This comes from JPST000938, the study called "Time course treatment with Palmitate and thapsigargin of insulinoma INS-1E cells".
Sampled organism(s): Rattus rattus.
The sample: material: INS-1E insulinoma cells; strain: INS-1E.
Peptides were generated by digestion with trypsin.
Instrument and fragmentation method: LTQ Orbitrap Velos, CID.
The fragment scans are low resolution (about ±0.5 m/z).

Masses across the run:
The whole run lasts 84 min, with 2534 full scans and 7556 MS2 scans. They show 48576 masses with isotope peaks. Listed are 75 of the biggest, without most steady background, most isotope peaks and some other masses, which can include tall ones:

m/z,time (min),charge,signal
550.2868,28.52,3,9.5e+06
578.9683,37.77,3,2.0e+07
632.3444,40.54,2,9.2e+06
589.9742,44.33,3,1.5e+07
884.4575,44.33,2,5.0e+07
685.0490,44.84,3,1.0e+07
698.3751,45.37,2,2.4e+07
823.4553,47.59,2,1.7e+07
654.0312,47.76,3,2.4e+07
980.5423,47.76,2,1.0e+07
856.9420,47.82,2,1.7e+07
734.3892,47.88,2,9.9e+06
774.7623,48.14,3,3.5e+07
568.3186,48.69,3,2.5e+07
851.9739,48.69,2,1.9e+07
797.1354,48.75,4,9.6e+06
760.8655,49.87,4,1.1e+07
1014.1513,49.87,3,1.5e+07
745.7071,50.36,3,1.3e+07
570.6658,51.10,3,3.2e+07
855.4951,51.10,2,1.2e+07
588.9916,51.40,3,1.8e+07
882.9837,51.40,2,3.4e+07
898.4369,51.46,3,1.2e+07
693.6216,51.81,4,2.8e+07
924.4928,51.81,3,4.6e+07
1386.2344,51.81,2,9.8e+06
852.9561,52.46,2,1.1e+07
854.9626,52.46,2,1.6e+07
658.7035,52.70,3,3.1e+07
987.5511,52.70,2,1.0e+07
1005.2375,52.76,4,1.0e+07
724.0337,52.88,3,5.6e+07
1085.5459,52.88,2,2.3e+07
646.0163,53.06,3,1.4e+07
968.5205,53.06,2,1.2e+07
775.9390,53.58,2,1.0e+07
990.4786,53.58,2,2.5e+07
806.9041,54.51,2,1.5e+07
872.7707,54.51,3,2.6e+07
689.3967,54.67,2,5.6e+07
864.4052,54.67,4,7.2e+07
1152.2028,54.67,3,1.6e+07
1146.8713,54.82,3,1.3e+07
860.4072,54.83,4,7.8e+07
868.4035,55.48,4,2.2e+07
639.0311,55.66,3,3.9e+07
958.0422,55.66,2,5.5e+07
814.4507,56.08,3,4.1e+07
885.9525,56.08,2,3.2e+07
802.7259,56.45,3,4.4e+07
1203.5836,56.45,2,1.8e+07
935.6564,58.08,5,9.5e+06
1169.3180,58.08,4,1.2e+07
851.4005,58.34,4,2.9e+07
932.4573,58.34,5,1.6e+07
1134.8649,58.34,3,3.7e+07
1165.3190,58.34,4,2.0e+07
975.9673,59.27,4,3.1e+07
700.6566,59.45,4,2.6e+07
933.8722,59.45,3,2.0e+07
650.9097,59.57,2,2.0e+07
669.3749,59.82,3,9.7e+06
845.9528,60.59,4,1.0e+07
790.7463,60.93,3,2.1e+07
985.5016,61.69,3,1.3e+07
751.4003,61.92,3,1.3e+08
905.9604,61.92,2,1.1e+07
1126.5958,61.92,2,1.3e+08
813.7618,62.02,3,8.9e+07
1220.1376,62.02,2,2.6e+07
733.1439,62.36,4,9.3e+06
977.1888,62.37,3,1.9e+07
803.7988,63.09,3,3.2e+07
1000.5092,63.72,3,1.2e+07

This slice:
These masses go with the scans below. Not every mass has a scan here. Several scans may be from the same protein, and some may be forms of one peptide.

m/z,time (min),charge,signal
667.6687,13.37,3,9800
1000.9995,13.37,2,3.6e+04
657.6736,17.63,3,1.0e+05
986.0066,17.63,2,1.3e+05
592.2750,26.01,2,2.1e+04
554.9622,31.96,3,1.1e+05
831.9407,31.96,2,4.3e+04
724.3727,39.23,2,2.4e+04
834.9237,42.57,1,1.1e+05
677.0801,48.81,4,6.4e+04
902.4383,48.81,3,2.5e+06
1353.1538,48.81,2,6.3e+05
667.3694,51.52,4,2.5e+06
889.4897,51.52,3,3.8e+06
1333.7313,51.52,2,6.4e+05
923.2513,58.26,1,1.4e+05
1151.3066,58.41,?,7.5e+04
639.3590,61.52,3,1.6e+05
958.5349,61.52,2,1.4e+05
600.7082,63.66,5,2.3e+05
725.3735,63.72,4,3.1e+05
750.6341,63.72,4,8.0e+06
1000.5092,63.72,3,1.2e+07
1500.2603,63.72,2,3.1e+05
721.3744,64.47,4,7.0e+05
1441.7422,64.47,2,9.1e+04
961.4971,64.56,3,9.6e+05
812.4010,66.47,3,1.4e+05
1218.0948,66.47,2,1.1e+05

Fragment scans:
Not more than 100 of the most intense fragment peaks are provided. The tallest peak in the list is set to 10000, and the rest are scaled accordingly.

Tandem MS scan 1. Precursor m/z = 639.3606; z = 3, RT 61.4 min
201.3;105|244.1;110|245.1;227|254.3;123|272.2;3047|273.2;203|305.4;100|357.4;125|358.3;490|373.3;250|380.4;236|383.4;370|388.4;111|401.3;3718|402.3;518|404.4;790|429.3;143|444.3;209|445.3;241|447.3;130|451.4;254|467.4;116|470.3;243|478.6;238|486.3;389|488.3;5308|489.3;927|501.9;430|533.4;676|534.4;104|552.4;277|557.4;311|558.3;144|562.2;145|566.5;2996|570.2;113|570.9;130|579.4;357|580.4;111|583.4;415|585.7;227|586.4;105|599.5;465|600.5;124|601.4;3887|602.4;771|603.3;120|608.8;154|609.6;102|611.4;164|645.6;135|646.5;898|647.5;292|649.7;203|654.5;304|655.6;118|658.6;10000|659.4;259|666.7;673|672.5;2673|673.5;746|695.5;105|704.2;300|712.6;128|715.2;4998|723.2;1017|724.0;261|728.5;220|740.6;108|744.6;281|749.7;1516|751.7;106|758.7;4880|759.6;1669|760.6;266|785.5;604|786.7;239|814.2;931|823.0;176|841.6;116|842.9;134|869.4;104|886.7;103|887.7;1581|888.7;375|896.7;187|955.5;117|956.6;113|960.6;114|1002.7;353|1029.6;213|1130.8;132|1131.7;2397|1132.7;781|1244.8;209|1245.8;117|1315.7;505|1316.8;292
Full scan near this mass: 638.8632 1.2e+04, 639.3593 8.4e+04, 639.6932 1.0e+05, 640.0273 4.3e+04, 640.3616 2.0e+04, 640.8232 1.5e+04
Assignments: 272.2 [y2], 401.3 [y3], 402.3 [y3 M+1], 404.4 [b1], 470.3 [y4-18], 488.3 [y4], 489.3 [y4 M+1], 533.4 [b2], 534.4 [b2 M+1], 557.4 [b7-18^2], 566.5 [b7^2], 579.4 [y10^2], 583.4 [y5-18], 601.4 [y5], 602.4 [y5 M+1], 646.5 [b3], 647.5 [b3 M+1], 654.5 [y6-18], 655.6 [y6-18 M+1], 658.6 [b9^2], 672.5 [y6], 673.5 [y6 M+1], 715.2 [b10^2], 749.7 [b11-18^2], 758.7 [b11^2], 785.5 [y7], 786.7 [y7 M+1], 814.2 [b12-18^2], 887.7 [b5], 888.7 [b5 M+1], 1002.7 [b6], 1029.6 [y9], 1131.7 [b7], 1132.7 [b7 M+1], 1244.8 [b8], 1245.8 [b8 M+1], 1315.7 [b9], 1316.8 [b9 M+1]
Putative peptide: (+304.21)-VELLQDELALSEPR (0.99)
Protein: Protein phosphatase 1 regulatory subunit 21 (Ppp1r21, F1LYZ8, Rattus norvegicus)

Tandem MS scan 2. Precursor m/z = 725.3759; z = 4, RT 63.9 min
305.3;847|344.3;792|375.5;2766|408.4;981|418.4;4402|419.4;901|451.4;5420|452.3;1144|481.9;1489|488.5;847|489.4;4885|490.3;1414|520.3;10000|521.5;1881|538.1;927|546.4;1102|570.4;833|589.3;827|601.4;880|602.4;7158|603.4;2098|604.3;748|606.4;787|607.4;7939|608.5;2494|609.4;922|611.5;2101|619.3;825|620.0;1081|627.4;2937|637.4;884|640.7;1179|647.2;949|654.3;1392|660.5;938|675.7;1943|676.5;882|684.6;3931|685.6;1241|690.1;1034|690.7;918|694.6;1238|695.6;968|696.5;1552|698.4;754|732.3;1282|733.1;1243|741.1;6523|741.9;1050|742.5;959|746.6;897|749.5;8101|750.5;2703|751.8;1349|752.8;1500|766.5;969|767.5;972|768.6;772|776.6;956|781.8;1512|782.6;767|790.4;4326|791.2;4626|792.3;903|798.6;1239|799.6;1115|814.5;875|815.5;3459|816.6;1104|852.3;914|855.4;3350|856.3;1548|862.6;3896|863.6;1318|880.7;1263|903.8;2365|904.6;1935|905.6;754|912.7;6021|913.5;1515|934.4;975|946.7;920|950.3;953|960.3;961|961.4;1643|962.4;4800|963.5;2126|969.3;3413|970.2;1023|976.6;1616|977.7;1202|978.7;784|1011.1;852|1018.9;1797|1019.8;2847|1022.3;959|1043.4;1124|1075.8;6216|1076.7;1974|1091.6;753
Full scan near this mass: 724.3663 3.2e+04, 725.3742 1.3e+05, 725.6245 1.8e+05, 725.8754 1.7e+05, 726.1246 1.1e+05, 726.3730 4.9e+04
Assignments: no assignments
Putative peptide: no confident match

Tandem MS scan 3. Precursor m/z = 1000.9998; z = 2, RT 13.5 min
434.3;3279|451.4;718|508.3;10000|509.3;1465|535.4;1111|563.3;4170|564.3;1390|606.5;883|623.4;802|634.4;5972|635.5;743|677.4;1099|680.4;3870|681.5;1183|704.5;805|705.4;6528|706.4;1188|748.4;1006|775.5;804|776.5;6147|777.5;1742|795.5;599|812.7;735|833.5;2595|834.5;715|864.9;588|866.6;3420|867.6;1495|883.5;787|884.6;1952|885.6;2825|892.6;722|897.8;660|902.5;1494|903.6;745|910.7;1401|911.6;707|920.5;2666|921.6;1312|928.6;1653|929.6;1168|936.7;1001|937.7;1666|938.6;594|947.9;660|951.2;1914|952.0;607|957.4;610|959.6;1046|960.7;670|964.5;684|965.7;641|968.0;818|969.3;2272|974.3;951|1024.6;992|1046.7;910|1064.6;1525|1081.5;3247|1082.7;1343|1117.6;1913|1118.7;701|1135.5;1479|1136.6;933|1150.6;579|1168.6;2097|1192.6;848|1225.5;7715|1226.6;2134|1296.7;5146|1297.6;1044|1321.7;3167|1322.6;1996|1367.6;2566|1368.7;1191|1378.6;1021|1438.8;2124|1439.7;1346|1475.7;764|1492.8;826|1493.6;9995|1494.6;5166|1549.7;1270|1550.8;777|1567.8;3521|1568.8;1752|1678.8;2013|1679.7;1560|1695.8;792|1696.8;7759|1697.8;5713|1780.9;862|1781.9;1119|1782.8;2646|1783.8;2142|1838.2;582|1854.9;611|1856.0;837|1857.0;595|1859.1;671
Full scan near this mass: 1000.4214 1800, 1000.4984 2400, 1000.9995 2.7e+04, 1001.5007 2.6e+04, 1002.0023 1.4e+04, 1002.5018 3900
Assignments: 434.3 [b1], 451.4 [y1], 508.3 [y2], 509.3 [y2 M+1], 535.4 [a2], 563.3 [b2], 564.3 [b2 M+1], 606.5 [a3 or y3-17], 623.4 [y3], 634.4 [b3], 635.5 [b3 M+1], 677.4 [a4], 680.4 [y4], 681.5 [y4 M+1], 705.4 [b4], 706.4 [b4 M+1], 748.4 [a5], 776.5 [b5], 777.5 [b5 M+1], 833.5 [b6], 834.5 [b6 M+1], 866.6 [y6], 867.6 [y6 M+1], 892.6 [a7], 902.5 [b7-18], 903.6 [b7-18 M+1], 920.5 [b7], 921.6 [b7 M+1], 937.7 [y7], 938.6 [y7 M+1], 1024.6 [y8], 1064.6 [b9], 1081.5 [y9], 1117.6 [b10-18], 1118.7 [b10-18 M+1], 1135.5 [b10], 1136.6 [b10 M+1], 1150.6 [y10-18], 1168.6 [y10], 1192.6 [b11], 1225.5 [y11], 1226.6 [y11 M+1], 1296.7 [y12], 1297.6 [y12 M+1], 1321.7 [b12], 1322.6 [b12 M+1], 1367.6 [y13], 1368.7 [y13 M+1], 1378.6 [b13], 1438.8 [y14], 1439.7 [y14 M+1], 1475.7 [b14-18], 1493.6 [b14], 1494.6 [b14 M+1], 1567.8 [y15], 1568.8 [y15 M+1]
Putative peptide: (+304.21)-EEAAAGSGSAGEGDGK(+304.21) (0.99)
Protein: 26S proteasome non-ATPase regulatory subunit 3 (Psmd3, A6HIT6, Rattus norvegicus)

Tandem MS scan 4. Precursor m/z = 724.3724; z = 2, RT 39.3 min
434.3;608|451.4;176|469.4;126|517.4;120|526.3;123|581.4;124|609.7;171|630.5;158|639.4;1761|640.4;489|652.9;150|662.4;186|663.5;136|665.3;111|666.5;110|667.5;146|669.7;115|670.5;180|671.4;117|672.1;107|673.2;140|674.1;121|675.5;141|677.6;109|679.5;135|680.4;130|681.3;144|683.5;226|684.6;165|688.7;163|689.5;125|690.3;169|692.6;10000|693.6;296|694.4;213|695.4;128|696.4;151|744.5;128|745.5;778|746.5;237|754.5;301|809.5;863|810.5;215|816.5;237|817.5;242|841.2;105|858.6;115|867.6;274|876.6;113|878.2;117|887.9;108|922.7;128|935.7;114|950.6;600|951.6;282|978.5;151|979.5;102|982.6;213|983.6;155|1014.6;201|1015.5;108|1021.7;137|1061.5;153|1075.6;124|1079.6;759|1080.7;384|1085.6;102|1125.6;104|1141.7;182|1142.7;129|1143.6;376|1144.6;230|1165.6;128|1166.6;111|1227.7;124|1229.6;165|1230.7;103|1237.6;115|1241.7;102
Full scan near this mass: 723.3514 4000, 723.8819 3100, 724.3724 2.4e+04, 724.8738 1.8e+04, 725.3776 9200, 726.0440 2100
Assignments: 434.3 [b1], 639.4 [y5], 640.4 [y5 M+1], 694.4 [b3], 754.5 [y6], 809.5 [b4], 810.5 [b4 M+1], 867.6 [y7], 1014.6 [y8], 1015.5 [y8 M+1]
Putative peptide: (+304.21)-EM(+15.99)IDIYSTR (0.90)
Protein: 26S proteasome non-ATPase regulatory subunit 3 (Psmd3, A6HIT6, Rattus norvegicus)

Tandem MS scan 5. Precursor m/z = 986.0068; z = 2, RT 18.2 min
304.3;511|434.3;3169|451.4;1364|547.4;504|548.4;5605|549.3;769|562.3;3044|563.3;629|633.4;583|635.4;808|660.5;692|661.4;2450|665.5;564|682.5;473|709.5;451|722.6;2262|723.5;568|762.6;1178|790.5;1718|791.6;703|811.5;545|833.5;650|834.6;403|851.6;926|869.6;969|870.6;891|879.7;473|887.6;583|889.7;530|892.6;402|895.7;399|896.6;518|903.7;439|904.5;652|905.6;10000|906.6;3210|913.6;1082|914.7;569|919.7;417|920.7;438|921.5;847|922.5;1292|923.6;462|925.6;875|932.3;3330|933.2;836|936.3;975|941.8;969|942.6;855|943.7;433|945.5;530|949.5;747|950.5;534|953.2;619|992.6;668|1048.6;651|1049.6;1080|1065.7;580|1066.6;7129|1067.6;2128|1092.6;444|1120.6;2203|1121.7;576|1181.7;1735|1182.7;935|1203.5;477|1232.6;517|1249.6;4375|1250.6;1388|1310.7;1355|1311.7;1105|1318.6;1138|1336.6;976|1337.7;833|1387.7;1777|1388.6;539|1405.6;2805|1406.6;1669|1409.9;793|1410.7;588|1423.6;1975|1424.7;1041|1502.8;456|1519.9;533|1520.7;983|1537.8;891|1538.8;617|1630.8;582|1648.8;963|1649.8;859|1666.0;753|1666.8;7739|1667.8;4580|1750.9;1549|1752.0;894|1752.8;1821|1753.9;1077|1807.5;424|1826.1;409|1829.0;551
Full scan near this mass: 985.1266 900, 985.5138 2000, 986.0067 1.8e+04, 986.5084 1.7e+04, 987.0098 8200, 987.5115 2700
Assignments: 434.3 [b1], 451.4 [y1], 548.4 [y2], 549.3 [y2 M+1], 562.3 [b2], 563.3 [b2 M+1], 633.4 [a3], 635.4 [y3], 661.4 [b3], 722.6 [y4], 723.5 [y4 M+1], 762.6 [a4], 790.5 [b4], 791.6 [b4 M+1], 833.5 [y5-18], 851.6 [y5], 887.6 [b5-18], 904.5 [y6-18], 905.6 [b5], 906.6 [b5 M+1], 922.5 [y6], 923.6 [y6 M+1], 992.6 [b6], 1048.6 [y8-18], 1049.6 [b7], 1066.6 [y8], 1067.6 [y8 M+1], 1092.6 [a8], 1120.6 [b8], 1121.7 [b8 M+1], 1181.7 [y9], 1182.7 [y9 M+1], 1232.6 [b9-17], 1249.6 [b9], 1250.6 [b9 M+1], 1310.7 [y10], 1311.7 [y10 M+1], 1318.6 [b10-18], 1336.6 [b10], 1337.7 [b10 M+1], 1405.6 [b11-18], 1409.9 [y11], 1410.7 [y11 M+1], 1423.6 [b11], 1424.7 [b11 M+1], 1502.8 [b12-18], 1519.9 [y12-18], 1520.7 [b12], 1537.8 [y12], 1538.8 [y12 M+1]
Putative peptide: (+304.21)-EQVEDSGAESSPK(+304.21) (0.99)
Protein: Golgin B1 (Golgb1, G3V6A8, Rattus norvegicus)

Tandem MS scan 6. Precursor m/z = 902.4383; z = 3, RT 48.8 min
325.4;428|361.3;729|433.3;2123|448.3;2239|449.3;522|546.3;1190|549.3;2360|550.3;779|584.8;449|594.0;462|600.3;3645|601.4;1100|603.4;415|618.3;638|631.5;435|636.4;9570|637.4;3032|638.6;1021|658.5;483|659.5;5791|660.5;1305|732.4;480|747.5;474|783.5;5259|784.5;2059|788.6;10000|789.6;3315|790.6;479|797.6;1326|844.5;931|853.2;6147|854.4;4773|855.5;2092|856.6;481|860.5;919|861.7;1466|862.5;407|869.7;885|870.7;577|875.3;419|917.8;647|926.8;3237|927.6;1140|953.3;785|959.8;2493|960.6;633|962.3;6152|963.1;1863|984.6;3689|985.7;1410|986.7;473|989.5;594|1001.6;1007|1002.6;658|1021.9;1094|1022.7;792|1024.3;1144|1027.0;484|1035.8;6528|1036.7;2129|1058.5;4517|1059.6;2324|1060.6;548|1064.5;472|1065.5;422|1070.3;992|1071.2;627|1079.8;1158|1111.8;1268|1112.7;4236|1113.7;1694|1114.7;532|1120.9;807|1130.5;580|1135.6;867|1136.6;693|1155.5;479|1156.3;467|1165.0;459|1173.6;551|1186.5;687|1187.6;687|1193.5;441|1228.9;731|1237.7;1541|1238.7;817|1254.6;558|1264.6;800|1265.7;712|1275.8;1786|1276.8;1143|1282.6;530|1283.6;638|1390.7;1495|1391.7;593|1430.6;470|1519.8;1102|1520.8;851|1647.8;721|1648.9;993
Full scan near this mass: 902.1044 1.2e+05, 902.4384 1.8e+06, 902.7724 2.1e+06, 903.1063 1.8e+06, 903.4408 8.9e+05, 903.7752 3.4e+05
Assignments: 361.3 [y3], 433.3 [b1], 448.3 [y4], 449.3 [y4 M+1], 546.3 [b2], 549.3 [y5], 550.3 [y5 M+1], 594.0 [y11^2], 618.3 [y6-18], 631.5 [a3], 636.4 [y6], 637.4 [y6 M+1], 658.5 [y12^2], 659.5 [b3], 660.5 [b3 M+1], 783.5 [y7], 784.5 [y7 M+1], 788.6 [b4], 789.6 [b4 M+1], 797.6 [y14^2], 853.2 [b12^2], 861.7 [y15^2], 926.8 [b13^2], 959.8 [y17^2], 962.3 [b14^2], 984.6 [b6], 985.7 [b6 M+1], 1001.6 [y9], 1002.6 [y9 M+1], 1024.3 [y18^2], 1035.8 [b15^2], 1058.5 [y10], 1059.6 [y10 M+1], 1070.3 [b16-18^2], 1112.7 [b7], 1113.7 [b7 M+1], 1120.9 [b17-18^2], 1186.5 [y11], 1237.7 [b19^2], 1275.8 [b8], 1276.8 [b8 M+1], 1390.7 [b9], 1391.7 [b9 M+1], 1430.6 [y13], 1519.8 [b10], 1520.8 [b10 M+1], 1647.8 [b11]
Putative peptide: (+304.21)-QLIEPVQYDEQGM(+15.99)AFSTSEGR (0.99)
Protein: Small ribosomal subunit protein uS9m (Mrps9, A6INQ7, Rattus norvegicus)

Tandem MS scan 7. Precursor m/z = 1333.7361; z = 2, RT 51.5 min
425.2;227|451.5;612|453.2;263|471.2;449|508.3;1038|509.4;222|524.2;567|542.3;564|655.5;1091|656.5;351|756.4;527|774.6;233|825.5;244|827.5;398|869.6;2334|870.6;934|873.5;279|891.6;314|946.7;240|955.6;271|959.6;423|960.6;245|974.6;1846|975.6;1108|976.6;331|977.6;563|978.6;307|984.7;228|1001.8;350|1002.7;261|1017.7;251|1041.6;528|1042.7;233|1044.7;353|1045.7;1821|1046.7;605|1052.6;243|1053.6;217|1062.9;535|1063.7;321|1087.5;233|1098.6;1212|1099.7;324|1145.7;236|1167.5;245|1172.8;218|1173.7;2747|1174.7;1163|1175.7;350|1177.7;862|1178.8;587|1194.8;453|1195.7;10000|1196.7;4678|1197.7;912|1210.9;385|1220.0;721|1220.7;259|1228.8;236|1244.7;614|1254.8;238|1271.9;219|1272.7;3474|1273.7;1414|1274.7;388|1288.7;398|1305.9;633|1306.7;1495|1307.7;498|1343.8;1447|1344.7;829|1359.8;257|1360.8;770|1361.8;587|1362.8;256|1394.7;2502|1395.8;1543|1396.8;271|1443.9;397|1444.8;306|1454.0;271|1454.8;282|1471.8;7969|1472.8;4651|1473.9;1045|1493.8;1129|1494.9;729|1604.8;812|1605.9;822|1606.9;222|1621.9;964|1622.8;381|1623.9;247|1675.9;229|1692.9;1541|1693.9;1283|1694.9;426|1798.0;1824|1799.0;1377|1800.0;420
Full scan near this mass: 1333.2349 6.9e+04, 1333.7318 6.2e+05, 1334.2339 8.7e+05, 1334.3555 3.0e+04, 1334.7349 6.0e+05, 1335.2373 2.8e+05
Assignments: 451.5 [y1], 453.2 [b4-18], 471.2 [b4], 508.3 [y2], 509.4 [y2 M+1], 524.2 [b5-18], 542.3 [b5], 655.5 [y3], 656.5 [y3 M+1], 869.6 [y5], 870.6 [y5 M+1], 974.6 [b6], 975.6 [b6 M+1], 984.7 [y6], 1017.7 [a7], 1041.6 [y7], 1042.7 [y7 M+1], 1045.7 [b7], 1046.7 [b7 M+1], 1098.6 [y8], 1099.7 [y8 M+1], 1145.7 [a8], 1173.7 [b8], 1174.7 [b8 M+1], 1177.7 [y9-18], 1195.7 [y9], 1196.7 [y9 M+1], 1244.7 [a9], 1254.8 [b9-18], 1272.7 [b9], 1273.7 [b9 M+1], 1306.7 [y10-17], 1307.7 [y10-17 M+1], 1343.8 [b10], 1344.7 [b10 M+1], 1394.7 [y11], 1395.8 [y11 M+1], 1443.9 [a11], 1454.8 [b11-17], 1471.8 [b11], 1472.8 [b11 M+1], 1493.8 [y12], 1494.9 [y12 M+1], 1604.8 [y13-17], 1605.9 [y13-17 M+1], 1621.9 [y13], 1622.8 [y13 M+1], 1675.9 [y14-17], 1692.9 [y14], 1693.9 [y14 M+1], 1798.0 [b15], 1799.0 [b15 M+1]
Putative peptide: (+42.01)-ADEIAK(+304.21)AQVAQPGGDTIFGK(+304.21) (0.99)
Protein: Adenosine 5'-monophosphoramidase HINT1 (Hint1, P62959, Rattus norvegicus)

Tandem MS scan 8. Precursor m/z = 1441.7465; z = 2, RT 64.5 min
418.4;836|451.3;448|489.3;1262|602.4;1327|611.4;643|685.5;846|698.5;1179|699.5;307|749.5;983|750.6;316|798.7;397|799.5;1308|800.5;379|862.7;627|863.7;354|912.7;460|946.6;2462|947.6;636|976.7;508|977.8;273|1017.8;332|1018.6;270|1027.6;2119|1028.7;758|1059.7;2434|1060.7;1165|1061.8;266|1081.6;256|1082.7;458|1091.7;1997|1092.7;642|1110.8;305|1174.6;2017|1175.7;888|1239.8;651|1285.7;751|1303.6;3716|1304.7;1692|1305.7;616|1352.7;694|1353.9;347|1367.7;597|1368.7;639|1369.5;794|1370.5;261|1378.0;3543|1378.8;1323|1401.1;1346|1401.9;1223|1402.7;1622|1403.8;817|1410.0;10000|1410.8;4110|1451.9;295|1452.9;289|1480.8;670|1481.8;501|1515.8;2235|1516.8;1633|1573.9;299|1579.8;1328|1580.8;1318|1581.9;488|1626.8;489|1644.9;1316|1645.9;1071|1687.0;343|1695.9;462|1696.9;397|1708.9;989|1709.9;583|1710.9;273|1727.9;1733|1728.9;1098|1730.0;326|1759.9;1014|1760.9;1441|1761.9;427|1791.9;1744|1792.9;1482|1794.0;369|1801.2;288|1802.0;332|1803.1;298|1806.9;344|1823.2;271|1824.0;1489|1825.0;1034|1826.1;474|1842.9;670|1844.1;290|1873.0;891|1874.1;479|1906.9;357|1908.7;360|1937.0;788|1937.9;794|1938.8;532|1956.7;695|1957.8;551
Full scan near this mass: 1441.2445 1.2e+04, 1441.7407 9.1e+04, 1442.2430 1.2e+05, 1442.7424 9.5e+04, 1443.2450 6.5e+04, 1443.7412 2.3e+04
Assignments: 418.4 [b1], 451.3 [y1], 489.3 [b2], 602.4 [b3], 611.4 [y2], 698.5 [y3], 699.5 [y3 M+1], 749.5 [b4], 750.6 [b4 M+1], 799.5 [y4], 800.5 [y4 M+1], 862.7 [b5], 863.7 [b5 M+1], 946.6 [y5], 947.6 [y5 M+1], 976.7 [b6], 977.8 [b6 M+1], 1059.7 [y6], 1060.7 [y6 M+1], 1091.7 [b7], 1092.7 [b7 M+1], 1174.6 [y7], 1175.7 [y7 M+1], 1285.7 [y8-18], 1303.6 [y8], 1304.7 [y8 M+1], 1367.7 [b9], 1368.7 [b9 M+1], 1402.7 [y9], 1403.8 [y9 M+1], 1480.8 [b10], 1481.8 [b10 M+1], 1515.8 [y10], 1516.8 [y10 M+1], 1579.8 [b11], 1580.8 [b11 M+1], 1626.8 [y11-18], 1644.9 [y11], 1645.9 [y11 M+1], 1708.9 [b12], 1709.9 [b12 M+1], 1791.9 [y12], 1792.9 [y12 M+1], 1806.9 [b13-17], 1824.0 [b13], 1825.0 [b13 M+1], 1906.9 [y13], 1937.0 [b14], 1937.9 [b14 M+1]
Putative peptide: (+304.21)-LALM(+15.99)LNDM(+15.99)ELVEDIFTSC(+57.02)K(+304.21) (0.99)
Protein: 26S proteasome non-ATPase regulatory subunit 2 (Psmd2, Q4FZT9, Rattus norvegicus)

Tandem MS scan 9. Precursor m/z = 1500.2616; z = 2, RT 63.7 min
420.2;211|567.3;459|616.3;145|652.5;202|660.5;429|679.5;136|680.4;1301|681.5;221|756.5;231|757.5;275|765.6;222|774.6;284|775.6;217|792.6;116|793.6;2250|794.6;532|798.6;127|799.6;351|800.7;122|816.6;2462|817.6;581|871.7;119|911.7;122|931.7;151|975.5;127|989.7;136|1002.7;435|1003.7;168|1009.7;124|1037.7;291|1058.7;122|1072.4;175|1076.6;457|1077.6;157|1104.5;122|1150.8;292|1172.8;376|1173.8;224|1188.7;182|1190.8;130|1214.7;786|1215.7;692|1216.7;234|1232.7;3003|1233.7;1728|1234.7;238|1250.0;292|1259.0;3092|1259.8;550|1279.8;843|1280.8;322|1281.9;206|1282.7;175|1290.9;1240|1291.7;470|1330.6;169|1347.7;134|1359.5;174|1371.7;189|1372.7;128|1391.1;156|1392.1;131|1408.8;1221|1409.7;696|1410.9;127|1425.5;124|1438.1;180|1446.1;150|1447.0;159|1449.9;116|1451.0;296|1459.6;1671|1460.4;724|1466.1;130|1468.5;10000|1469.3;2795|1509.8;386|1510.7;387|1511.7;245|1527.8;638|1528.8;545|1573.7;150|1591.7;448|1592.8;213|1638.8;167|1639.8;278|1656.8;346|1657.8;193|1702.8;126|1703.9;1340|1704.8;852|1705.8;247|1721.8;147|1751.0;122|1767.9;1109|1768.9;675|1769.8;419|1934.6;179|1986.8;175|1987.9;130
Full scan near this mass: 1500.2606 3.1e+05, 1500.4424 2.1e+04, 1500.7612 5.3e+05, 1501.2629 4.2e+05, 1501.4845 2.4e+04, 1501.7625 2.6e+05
Assignments: 420.2 [b1], 567.3 [b2], 652.5 [a3], 680.4 [b3], 681.5 [b3 M+1], 765.6 [a4], 793.6 [b4], 794.6 [b4 M+1], 799.6 [y6-17], 800.7 [y6-17 M+1], 816.6 [y6], 817.6 [y6 M+1], 1002.7 [y8], 1003.7 [y8 M+1], 1037.7 [b6], 1150.8 [b7], 1214.7 [y10-18], 1232.7 [y10], 1233.7 [y10 M+1], 1279.8 [b8], 1280.8 [b8 M+1], 1290.9 [y21^2], 1408.8 [b9], 1409.7 [b9 M+1], 1591.7 [y13], 1592.8 [y13 M+1], 1703.9 [y14-17], 1704.8 [y14-17 M+1], 1767.9 [b12], 1768.9 [b12 M+1]
Putative peptide: (+304.21)-DFLLPFLEEPM(+15.99)DTEADLQFRPR (0.99)
Protein: 26S proteasome non-ATPase regulatory subunit 3 (Psmd3, A6HIT6, Rattus norvegicus)

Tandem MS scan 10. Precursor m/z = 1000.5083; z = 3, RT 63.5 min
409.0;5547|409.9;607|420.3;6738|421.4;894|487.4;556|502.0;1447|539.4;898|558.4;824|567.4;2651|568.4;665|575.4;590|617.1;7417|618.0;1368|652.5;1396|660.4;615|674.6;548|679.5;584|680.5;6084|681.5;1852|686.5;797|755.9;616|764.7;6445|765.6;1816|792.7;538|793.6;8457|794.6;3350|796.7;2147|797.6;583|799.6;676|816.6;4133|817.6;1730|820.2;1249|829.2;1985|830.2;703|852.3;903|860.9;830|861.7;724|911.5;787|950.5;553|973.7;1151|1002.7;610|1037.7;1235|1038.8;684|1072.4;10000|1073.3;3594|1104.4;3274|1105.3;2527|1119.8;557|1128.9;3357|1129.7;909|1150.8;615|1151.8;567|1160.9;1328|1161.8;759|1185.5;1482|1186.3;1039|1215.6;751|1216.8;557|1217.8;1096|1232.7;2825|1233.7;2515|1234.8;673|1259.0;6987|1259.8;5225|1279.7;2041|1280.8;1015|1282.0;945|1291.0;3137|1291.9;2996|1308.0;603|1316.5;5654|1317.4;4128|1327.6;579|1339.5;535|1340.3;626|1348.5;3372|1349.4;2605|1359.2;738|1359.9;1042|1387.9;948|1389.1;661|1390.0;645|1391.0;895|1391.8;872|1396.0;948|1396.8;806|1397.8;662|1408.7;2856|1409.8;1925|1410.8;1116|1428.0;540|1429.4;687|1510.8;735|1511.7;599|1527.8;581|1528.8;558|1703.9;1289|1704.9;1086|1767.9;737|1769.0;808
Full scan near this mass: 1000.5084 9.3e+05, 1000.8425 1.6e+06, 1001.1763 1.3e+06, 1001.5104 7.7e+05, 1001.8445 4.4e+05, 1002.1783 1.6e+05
Same neutral mass as scan 9, at another charge and at about the same time. Recurring here: that scan's b7, b8, b9, b12, y6, y8, y10 and y21^2.
Assignments: 409.0 [y6^2], 420.3 [b1], 421.4 [b1 M+1], 502.0 [y8^2], 539.4 [a2], 558.4 [y4-17], 567.4 [b2], 568.4 [b2 M+1], 575.4 [y4], 617.1 [y10^2], 652.5 [a3], 674.6 [y11^2], 680.5 [b3], 681.5 [b3 M+1], 686.5 [y5-17], 793.6 [b4], 794.6 [b4 M+1], 796.7 [y13^2], 799.6 [y6-17], 816.6 [y6], 817.6 [y6 M+1], 860.9 [y14^2 or y21^3], 1002.7 [y8], 1037.7 [b6], 1038.8 [b6 M+1], 1104.4 [y18^2], 1150.8 [b7], 1151.8 [b7 M+1], 1160.9 [y19^2], 1215.6 [y10-17], 1216.8 [y10-17 M+1], 1232.7 [y10], 1233.7 [y10 M+1], 1279.7 [b8], 1280.8 [b8 M+1], 1291.0 [y21^2], 1408.7 [b9], 1409.8 [b9 M+1], 1767.9 [b12], 1769.0 [b12 M+1]
Putative peptide: (+304.21)-DFLLPFLEEPM(+15.99)DTEADLQFRPR (0.99)
Protein: 26S proteasome non-ATPase regulatory subunit 3 (Psmd3, A6HIT6, Rattus norvegicus)

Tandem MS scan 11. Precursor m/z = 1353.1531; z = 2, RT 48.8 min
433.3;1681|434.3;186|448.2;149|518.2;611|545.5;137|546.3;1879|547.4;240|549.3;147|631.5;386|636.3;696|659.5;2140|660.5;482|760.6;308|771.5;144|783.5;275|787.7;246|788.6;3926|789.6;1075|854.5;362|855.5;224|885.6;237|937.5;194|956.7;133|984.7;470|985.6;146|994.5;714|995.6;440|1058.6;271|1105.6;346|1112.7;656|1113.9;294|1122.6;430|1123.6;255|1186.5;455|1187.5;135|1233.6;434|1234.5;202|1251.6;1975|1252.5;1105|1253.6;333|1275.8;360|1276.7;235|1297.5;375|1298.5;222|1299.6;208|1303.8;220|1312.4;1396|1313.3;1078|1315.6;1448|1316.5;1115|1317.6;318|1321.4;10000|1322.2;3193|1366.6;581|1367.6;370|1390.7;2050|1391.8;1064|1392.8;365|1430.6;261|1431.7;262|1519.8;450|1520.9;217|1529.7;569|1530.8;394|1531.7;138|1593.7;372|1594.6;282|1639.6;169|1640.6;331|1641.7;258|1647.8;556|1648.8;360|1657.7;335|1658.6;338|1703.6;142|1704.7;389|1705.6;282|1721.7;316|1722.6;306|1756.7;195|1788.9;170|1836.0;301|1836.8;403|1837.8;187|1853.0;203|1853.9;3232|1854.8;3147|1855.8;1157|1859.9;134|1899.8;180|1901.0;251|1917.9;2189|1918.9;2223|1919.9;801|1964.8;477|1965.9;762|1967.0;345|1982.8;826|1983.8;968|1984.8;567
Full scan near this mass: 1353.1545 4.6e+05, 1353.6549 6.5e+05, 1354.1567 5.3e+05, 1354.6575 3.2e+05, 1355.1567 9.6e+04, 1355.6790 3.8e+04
Same neutral mass as scan 6, in a different charge state and at about the same time. Recurring here: that scan's b11, y4, y5, y6, y7, y10, y11 and y13.
Assignments: 433.3 [b1], 434.3 [b1 M+1], 448.2 [y4], 546.3 [b2], 547.4 [b2 M+1], 549.3 [y5], 631.5 [a3], 636.3 [y6], 659.5 [b3], 660.5 [b3 M+1], 760.6 [a4], 771.5 [b4-17], 783.5 [y7], 788.6 [b4], 789.6 [b4 M+1], 854.5 [y8], 855.5 [y8 M+1], 885.6 [b5], 984.7 [b6], 985.6 [b6 M+1], 1058.6 [y10], 1112.7 [b7], 1186.5 [y11], 1187.5 [y11 M+1], 1275.8 [b8], 1276.7 [b8 M+1], 1297.5 [y12-18], 1315.6 [y12], 1316.5 [y12 M+1], 1390.7 [b9], 1391.8 [b9 M+1], 1430.6 [y13], 1431.7 [y13 M+1], 1519.8 [b10], 1520.9 [b10 M+1], 1593.7 [y14], 1594.6 [y14 M+1], 1647.8 [b11], 1648.8 [b11 M+1], 1704.7 [y15-17], 1705.6 [y15-17 M+1], 1721.7 [y15], 1722.6 [y15 M+1], 1899.8 [y17-18], 1917.9 [y17], 1918.9 [y17 M+1]
Putative peptide: (+304.21)-QLIEPVQYDEQGM(+15.99)AFSTSEGR (0.99)
Protein: Small ribosomal subunit protein uS9m (Mrps9, A6INQ7, Rattus norvegicus)

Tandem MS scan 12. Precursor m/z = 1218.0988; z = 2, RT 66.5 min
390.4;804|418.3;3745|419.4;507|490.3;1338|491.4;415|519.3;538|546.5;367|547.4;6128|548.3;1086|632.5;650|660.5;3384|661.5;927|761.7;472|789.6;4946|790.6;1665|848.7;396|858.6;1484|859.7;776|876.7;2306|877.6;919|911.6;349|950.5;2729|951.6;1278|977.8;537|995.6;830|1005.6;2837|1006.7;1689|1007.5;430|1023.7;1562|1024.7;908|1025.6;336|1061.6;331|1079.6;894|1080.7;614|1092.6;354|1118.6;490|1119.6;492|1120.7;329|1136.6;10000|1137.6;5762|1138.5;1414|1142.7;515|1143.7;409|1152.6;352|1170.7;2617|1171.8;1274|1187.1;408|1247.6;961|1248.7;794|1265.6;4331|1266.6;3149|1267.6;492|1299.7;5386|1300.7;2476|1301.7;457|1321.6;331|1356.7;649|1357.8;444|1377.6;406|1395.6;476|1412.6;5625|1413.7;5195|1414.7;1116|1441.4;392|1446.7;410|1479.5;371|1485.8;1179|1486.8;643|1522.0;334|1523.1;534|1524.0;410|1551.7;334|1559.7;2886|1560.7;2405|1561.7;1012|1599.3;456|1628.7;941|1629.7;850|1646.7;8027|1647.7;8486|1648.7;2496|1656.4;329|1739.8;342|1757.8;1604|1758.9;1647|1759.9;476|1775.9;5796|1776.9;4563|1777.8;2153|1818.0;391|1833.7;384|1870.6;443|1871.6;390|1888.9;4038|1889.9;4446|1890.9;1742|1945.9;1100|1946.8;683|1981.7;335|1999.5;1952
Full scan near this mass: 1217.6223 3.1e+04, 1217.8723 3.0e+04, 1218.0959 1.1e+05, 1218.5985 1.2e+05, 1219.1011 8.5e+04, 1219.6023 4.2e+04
Assignments: 390.4 [a1], 418.3 [b1], 419.4 [b1 M+1], 519.3 [b2], 761.7 [b4-18], 789.6 [y7], 790.6 [y7 M+1], 858.6 [y8-18], 859.7 [y8-18 M+1], 1005.6 [y9-18], 1006.7 [y9-18 M+1], 1023.7 [y9], 1024.7 [y9 M+1], 1119.6 [y11-18], 1136.6 [b7-18], 1137.6 [y11], 1138.5 [y11 M+1], 1412.6 [b11], 1413.7 [b11 M+1], 1559.7 [b12], 1560.7 [b12 M+1], 1628.7 [b13-18], 1629.7 [b13-18 M+1], 1646.7 [b13], 1647.7 [b13 M+1]
Putative peptide: (+304.21)-LTFIDMEGSGGFSGDLESLR (0.90)
Protein: Collagen alpha-1(XVIII) chain (Col18a1, A0A8I6GLR1, Rattus norvegicus)

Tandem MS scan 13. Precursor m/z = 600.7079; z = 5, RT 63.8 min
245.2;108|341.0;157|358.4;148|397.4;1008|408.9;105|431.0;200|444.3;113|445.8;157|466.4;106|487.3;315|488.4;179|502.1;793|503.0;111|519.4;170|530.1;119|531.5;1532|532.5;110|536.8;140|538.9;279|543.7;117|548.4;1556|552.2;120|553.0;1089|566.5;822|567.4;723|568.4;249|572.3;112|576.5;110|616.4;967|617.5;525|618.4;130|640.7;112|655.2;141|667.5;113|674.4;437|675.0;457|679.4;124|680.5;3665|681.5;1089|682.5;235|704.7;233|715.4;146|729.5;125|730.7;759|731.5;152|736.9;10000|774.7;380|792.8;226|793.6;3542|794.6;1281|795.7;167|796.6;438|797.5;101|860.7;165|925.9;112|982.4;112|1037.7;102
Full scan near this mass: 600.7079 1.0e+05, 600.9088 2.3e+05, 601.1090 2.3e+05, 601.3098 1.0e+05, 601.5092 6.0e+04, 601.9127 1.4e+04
Same neutral mass as scan 10, in a different charge state and at about the same time. Recurring here: scan 10's b3, b4, y8^2, y11^2 and y13^2.
Assignments: 397.4 [b4^2], 502.1 [y8^2], 531.5 [y13^3], 566.5 [y9^2], 674.4 [y11^2], 680.5 [b3], 681.5 [b3 M+1], 793.6 [b4], 794.6 [b4 M+1], 796.6 [y13^2]
Putative peptide: (+304.21)-DFLLPFLEEPM(+15.99)DTEADLQFRPR (0.99)
Protein: 26S proteasome non-ATPase regulatory subunit 3 (Psmd3, A6HIT6, Rattus norvegicus)

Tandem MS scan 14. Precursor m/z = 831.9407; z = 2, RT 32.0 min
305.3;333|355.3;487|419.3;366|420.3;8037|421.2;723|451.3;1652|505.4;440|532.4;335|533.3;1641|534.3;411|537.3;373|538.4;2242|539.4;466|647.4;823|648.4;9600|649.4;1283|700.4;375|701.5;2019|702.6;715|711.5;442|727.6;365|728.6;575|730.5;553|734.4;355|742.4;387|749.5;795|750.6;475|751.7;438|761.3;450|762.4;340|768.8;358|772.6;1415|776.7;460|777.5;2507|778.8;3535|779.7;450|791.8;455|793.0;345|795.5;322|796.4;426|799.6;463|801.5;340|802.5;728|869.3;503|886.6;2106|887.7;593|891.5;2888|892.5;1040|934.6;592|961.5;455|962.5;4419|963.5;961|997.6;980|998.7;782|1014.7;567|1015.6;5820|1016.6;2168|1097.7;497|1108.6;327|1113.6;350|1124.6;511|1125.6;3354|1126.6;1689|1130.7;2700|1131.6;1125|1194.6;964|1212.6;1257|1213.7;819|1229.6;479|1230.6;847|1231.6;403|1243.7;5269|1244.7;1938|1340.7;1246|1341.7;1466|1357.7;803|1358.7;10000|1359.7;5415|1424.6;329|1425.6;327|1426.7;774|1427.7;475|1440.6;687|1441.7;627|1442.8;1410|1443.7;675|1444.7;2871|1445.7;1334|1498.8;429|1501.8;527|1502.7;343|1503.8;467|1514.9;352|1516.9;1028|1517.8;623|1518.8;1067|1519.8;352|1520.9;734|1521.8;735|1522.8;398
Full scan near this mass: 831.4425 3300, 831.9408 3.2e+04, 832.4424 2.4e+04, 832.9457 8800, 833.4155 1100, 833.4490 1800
Assignments: 420.3 [b1], 421.2 [b1 M+1], 451.3 [y1], 505.4 [a2], 533.3 [b2], 534.3 [b2 M+1], 538.4 [y2], 539.4 [y2 M+1], 648.4 [b3], 649.4 [b3 M+1], 701.5 [y3], 702.6 [y3 M+1], 772.6 [y4], 777.5 [b4], 886.6 [y5], 887.7 [y5 M+1], 891.5 [b5], 892.5 [b5 M+1], 934.6 [a6], 962.5 [b6], 963.5 [b6 M+1], 997.6 [y6-18], 1015.6 [y6], 1016.6 [y6 M+1], 1108.6 [b7-17], 1113.6 [y7-17], 1125.6 [b7], 1126.6 [b7 M+1], 1130.7 [y7], 1131.6 [y7 M+1], 1194.6 [b8-18], 1212.6 [b8], 1213.7 [b8 M+1], 1243.7 [y8], 1244.7 [y8 M+1]
Putative peptide: (+304.21)-DIDENAYSK(+304.21) (0.99)
Protein: 26S proteasome non-ATPase regulatory subunit 2 (Psmd2, Q4FZT9, Rattus norvegicus)

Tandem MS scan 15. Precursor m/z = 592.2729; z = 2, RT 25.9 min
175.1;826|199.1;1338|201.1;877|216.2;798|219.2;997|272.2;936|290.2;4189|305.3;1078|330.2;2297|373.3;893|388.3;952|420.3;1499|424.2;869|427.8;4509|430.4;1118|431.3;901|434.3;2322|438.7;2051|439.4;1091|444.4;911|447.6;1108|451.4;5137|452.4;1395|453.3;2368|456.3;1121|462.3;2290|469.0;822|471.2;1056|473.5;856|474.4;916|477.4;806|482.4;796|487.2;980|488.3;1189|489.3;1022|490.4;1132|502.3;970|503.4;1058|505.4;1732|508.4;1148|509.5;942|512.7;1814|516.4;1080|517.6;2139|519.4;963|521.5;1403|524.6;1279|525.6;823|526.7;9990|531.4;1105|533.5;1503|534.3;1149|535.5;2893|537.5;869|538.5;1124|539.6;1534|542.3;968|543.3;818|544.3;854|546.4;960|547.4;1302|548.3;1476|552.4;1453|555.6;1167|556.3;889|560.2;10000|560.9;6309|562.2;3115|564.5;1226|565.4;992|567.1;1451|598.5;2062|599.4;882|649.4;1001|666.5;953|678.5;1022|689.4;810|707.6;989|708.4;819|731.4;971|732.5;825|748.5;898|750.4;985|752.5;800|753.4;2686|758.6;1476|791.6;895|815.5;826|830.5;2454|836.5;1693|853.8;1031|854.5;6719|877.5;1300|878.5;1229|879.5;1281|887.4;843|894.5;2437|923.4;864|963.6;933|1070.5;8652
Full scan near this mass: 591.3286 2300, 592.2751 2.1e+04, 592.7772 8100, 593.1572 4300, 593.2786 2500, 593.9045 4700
Assignments: no assignments
Putative peptide: unknown

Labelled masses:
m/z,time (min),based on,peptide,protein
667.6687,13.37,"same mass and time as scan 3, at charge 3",(+304.21)-EEAAAGSGSAGEGDGK(+304.21),Psmd3
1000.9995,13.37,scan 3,(+304.21)-EEAAAGSGSAGEGDGK(+304.21),Psmd3
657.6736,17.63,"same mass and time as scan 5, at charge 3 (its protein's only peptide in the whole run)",(+304.21)-EQVEDSGAESSPK(+304.21),Golgb1 (rests on one peptide)
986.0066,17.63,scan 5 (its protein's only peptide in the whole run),(+304.21)-EQVEDSGAESSPK(+304.21),Golgb1 (rests on one peptide)
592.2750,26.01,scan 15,unknown,-
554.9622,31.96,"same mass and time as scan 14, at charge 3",(+304.21)-DIDENAYSK(+304.21),Psmd2
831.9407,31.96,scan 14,(+304.21)-DIDENAYSK(+304.21),Psmd2
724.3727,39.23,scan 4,(+304.21)-EM(+15.99)IDIYSTR,Psmd3
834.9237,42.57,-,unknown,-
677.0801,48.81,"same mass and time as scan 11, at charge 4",(+304.21)-QLIEPVQYDEQGM(+15.99)AFSTSEGR,Mrps9
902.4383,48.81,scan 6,(+304.21)-QLIEPVQYDEQGM(+15.99)AFSTSEGR,Mrps9
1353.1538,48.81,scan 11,(+304.21)-QLIEPVQYDEQGM(+15.99)AFSTSEGR,Mrps9
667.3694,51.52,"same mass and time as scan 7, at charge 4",(+42.01)-ADEIAK(+304.21)AQVAQPGGDTIFGK(+304.21),Hint1
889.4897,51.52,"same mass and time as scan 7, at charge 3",(+42.01)-ADEIAK(+304.21)AQVAQPGGDTIFGK(+304.21),Hint1
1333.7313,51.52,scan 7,(+42.01)-ADEIAK(+304.21)AQVAQPGGDTIFGK(+304.21),Hint1
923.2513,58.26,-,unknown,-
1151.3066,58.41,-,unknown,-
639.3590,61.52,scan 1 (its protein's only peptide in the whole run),(+304.21)-VELLQDELALSEPR,Ppp1r21 (rests on one peptide)
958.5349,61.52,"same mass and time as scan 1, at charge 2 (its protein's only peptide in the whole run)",(+304.21)-VELLQDELALSEPR,Ppp1r21 (rests on one peptide)
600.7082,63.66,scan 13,(+304.21)-DFLLPFLEEPM(+15.99)DTEADLQFRPR,Psmd3
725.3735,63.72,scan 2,unknown,-
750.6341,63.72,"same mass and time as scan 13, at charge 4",(+304.21)-DFLLPFLEEPM(+15.99)DTEADLQFRPR,Psmd3
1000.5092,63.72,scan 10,(+304.21)-DFLLPFLEEPM(+15.99)DTEADLQFRPR,Psmd3
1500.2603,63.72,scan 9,(+304.21)-DFLLPFLEEPM(+15.99)DTEADLQFRPR,Psmd3
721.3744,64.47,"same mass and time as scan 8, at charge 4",(+304.21)-LALM(+15.99)LNDM(+15.99)ELVEDIFTSC(+57.02)K(+304.21),Psmd2
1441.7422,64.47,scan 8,(+304.21)-LALM(+15.99)LNDM(+15.99)ELVEDIFTSC(+57.02)K(+304.21),Psmd2
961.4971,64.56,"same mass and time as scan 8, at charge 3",(+304.21)-LALM(+15.99)LNDM(+15.99)ELVEDIFTSC(+57.02)K(+304.21),Psmd2
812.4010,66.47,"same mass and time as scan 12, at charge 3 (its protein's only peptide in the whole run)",(+304.21)-LTFIDMEGSGGFSGDLESLR,Col18a1 (rests on one peptide)
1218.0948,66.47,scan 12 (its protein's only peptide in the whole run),(+304.21)-LTFIDMEGSGGFSGDLESLR,Col18a1 (rests on one peptide)

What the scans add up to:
- Scans 3, 4, 9, 10 and 13: 3 peptides of 26S proteasome non-ATPase regulatory subunit 3 (Psmd3, A6HIT6, Rattus norvegicus). These scans cover residues 37-52, 125-146 and 458-466 of its 530 residues.
- Scans 8 and 14: 2 peptides of 26S proteasome non-ATPase regulatory subunit 2 (Psmd2, Q4FZT9, Rattus norvegicus). These scans cover residues 220-228 and 268-286 of its 908 residues.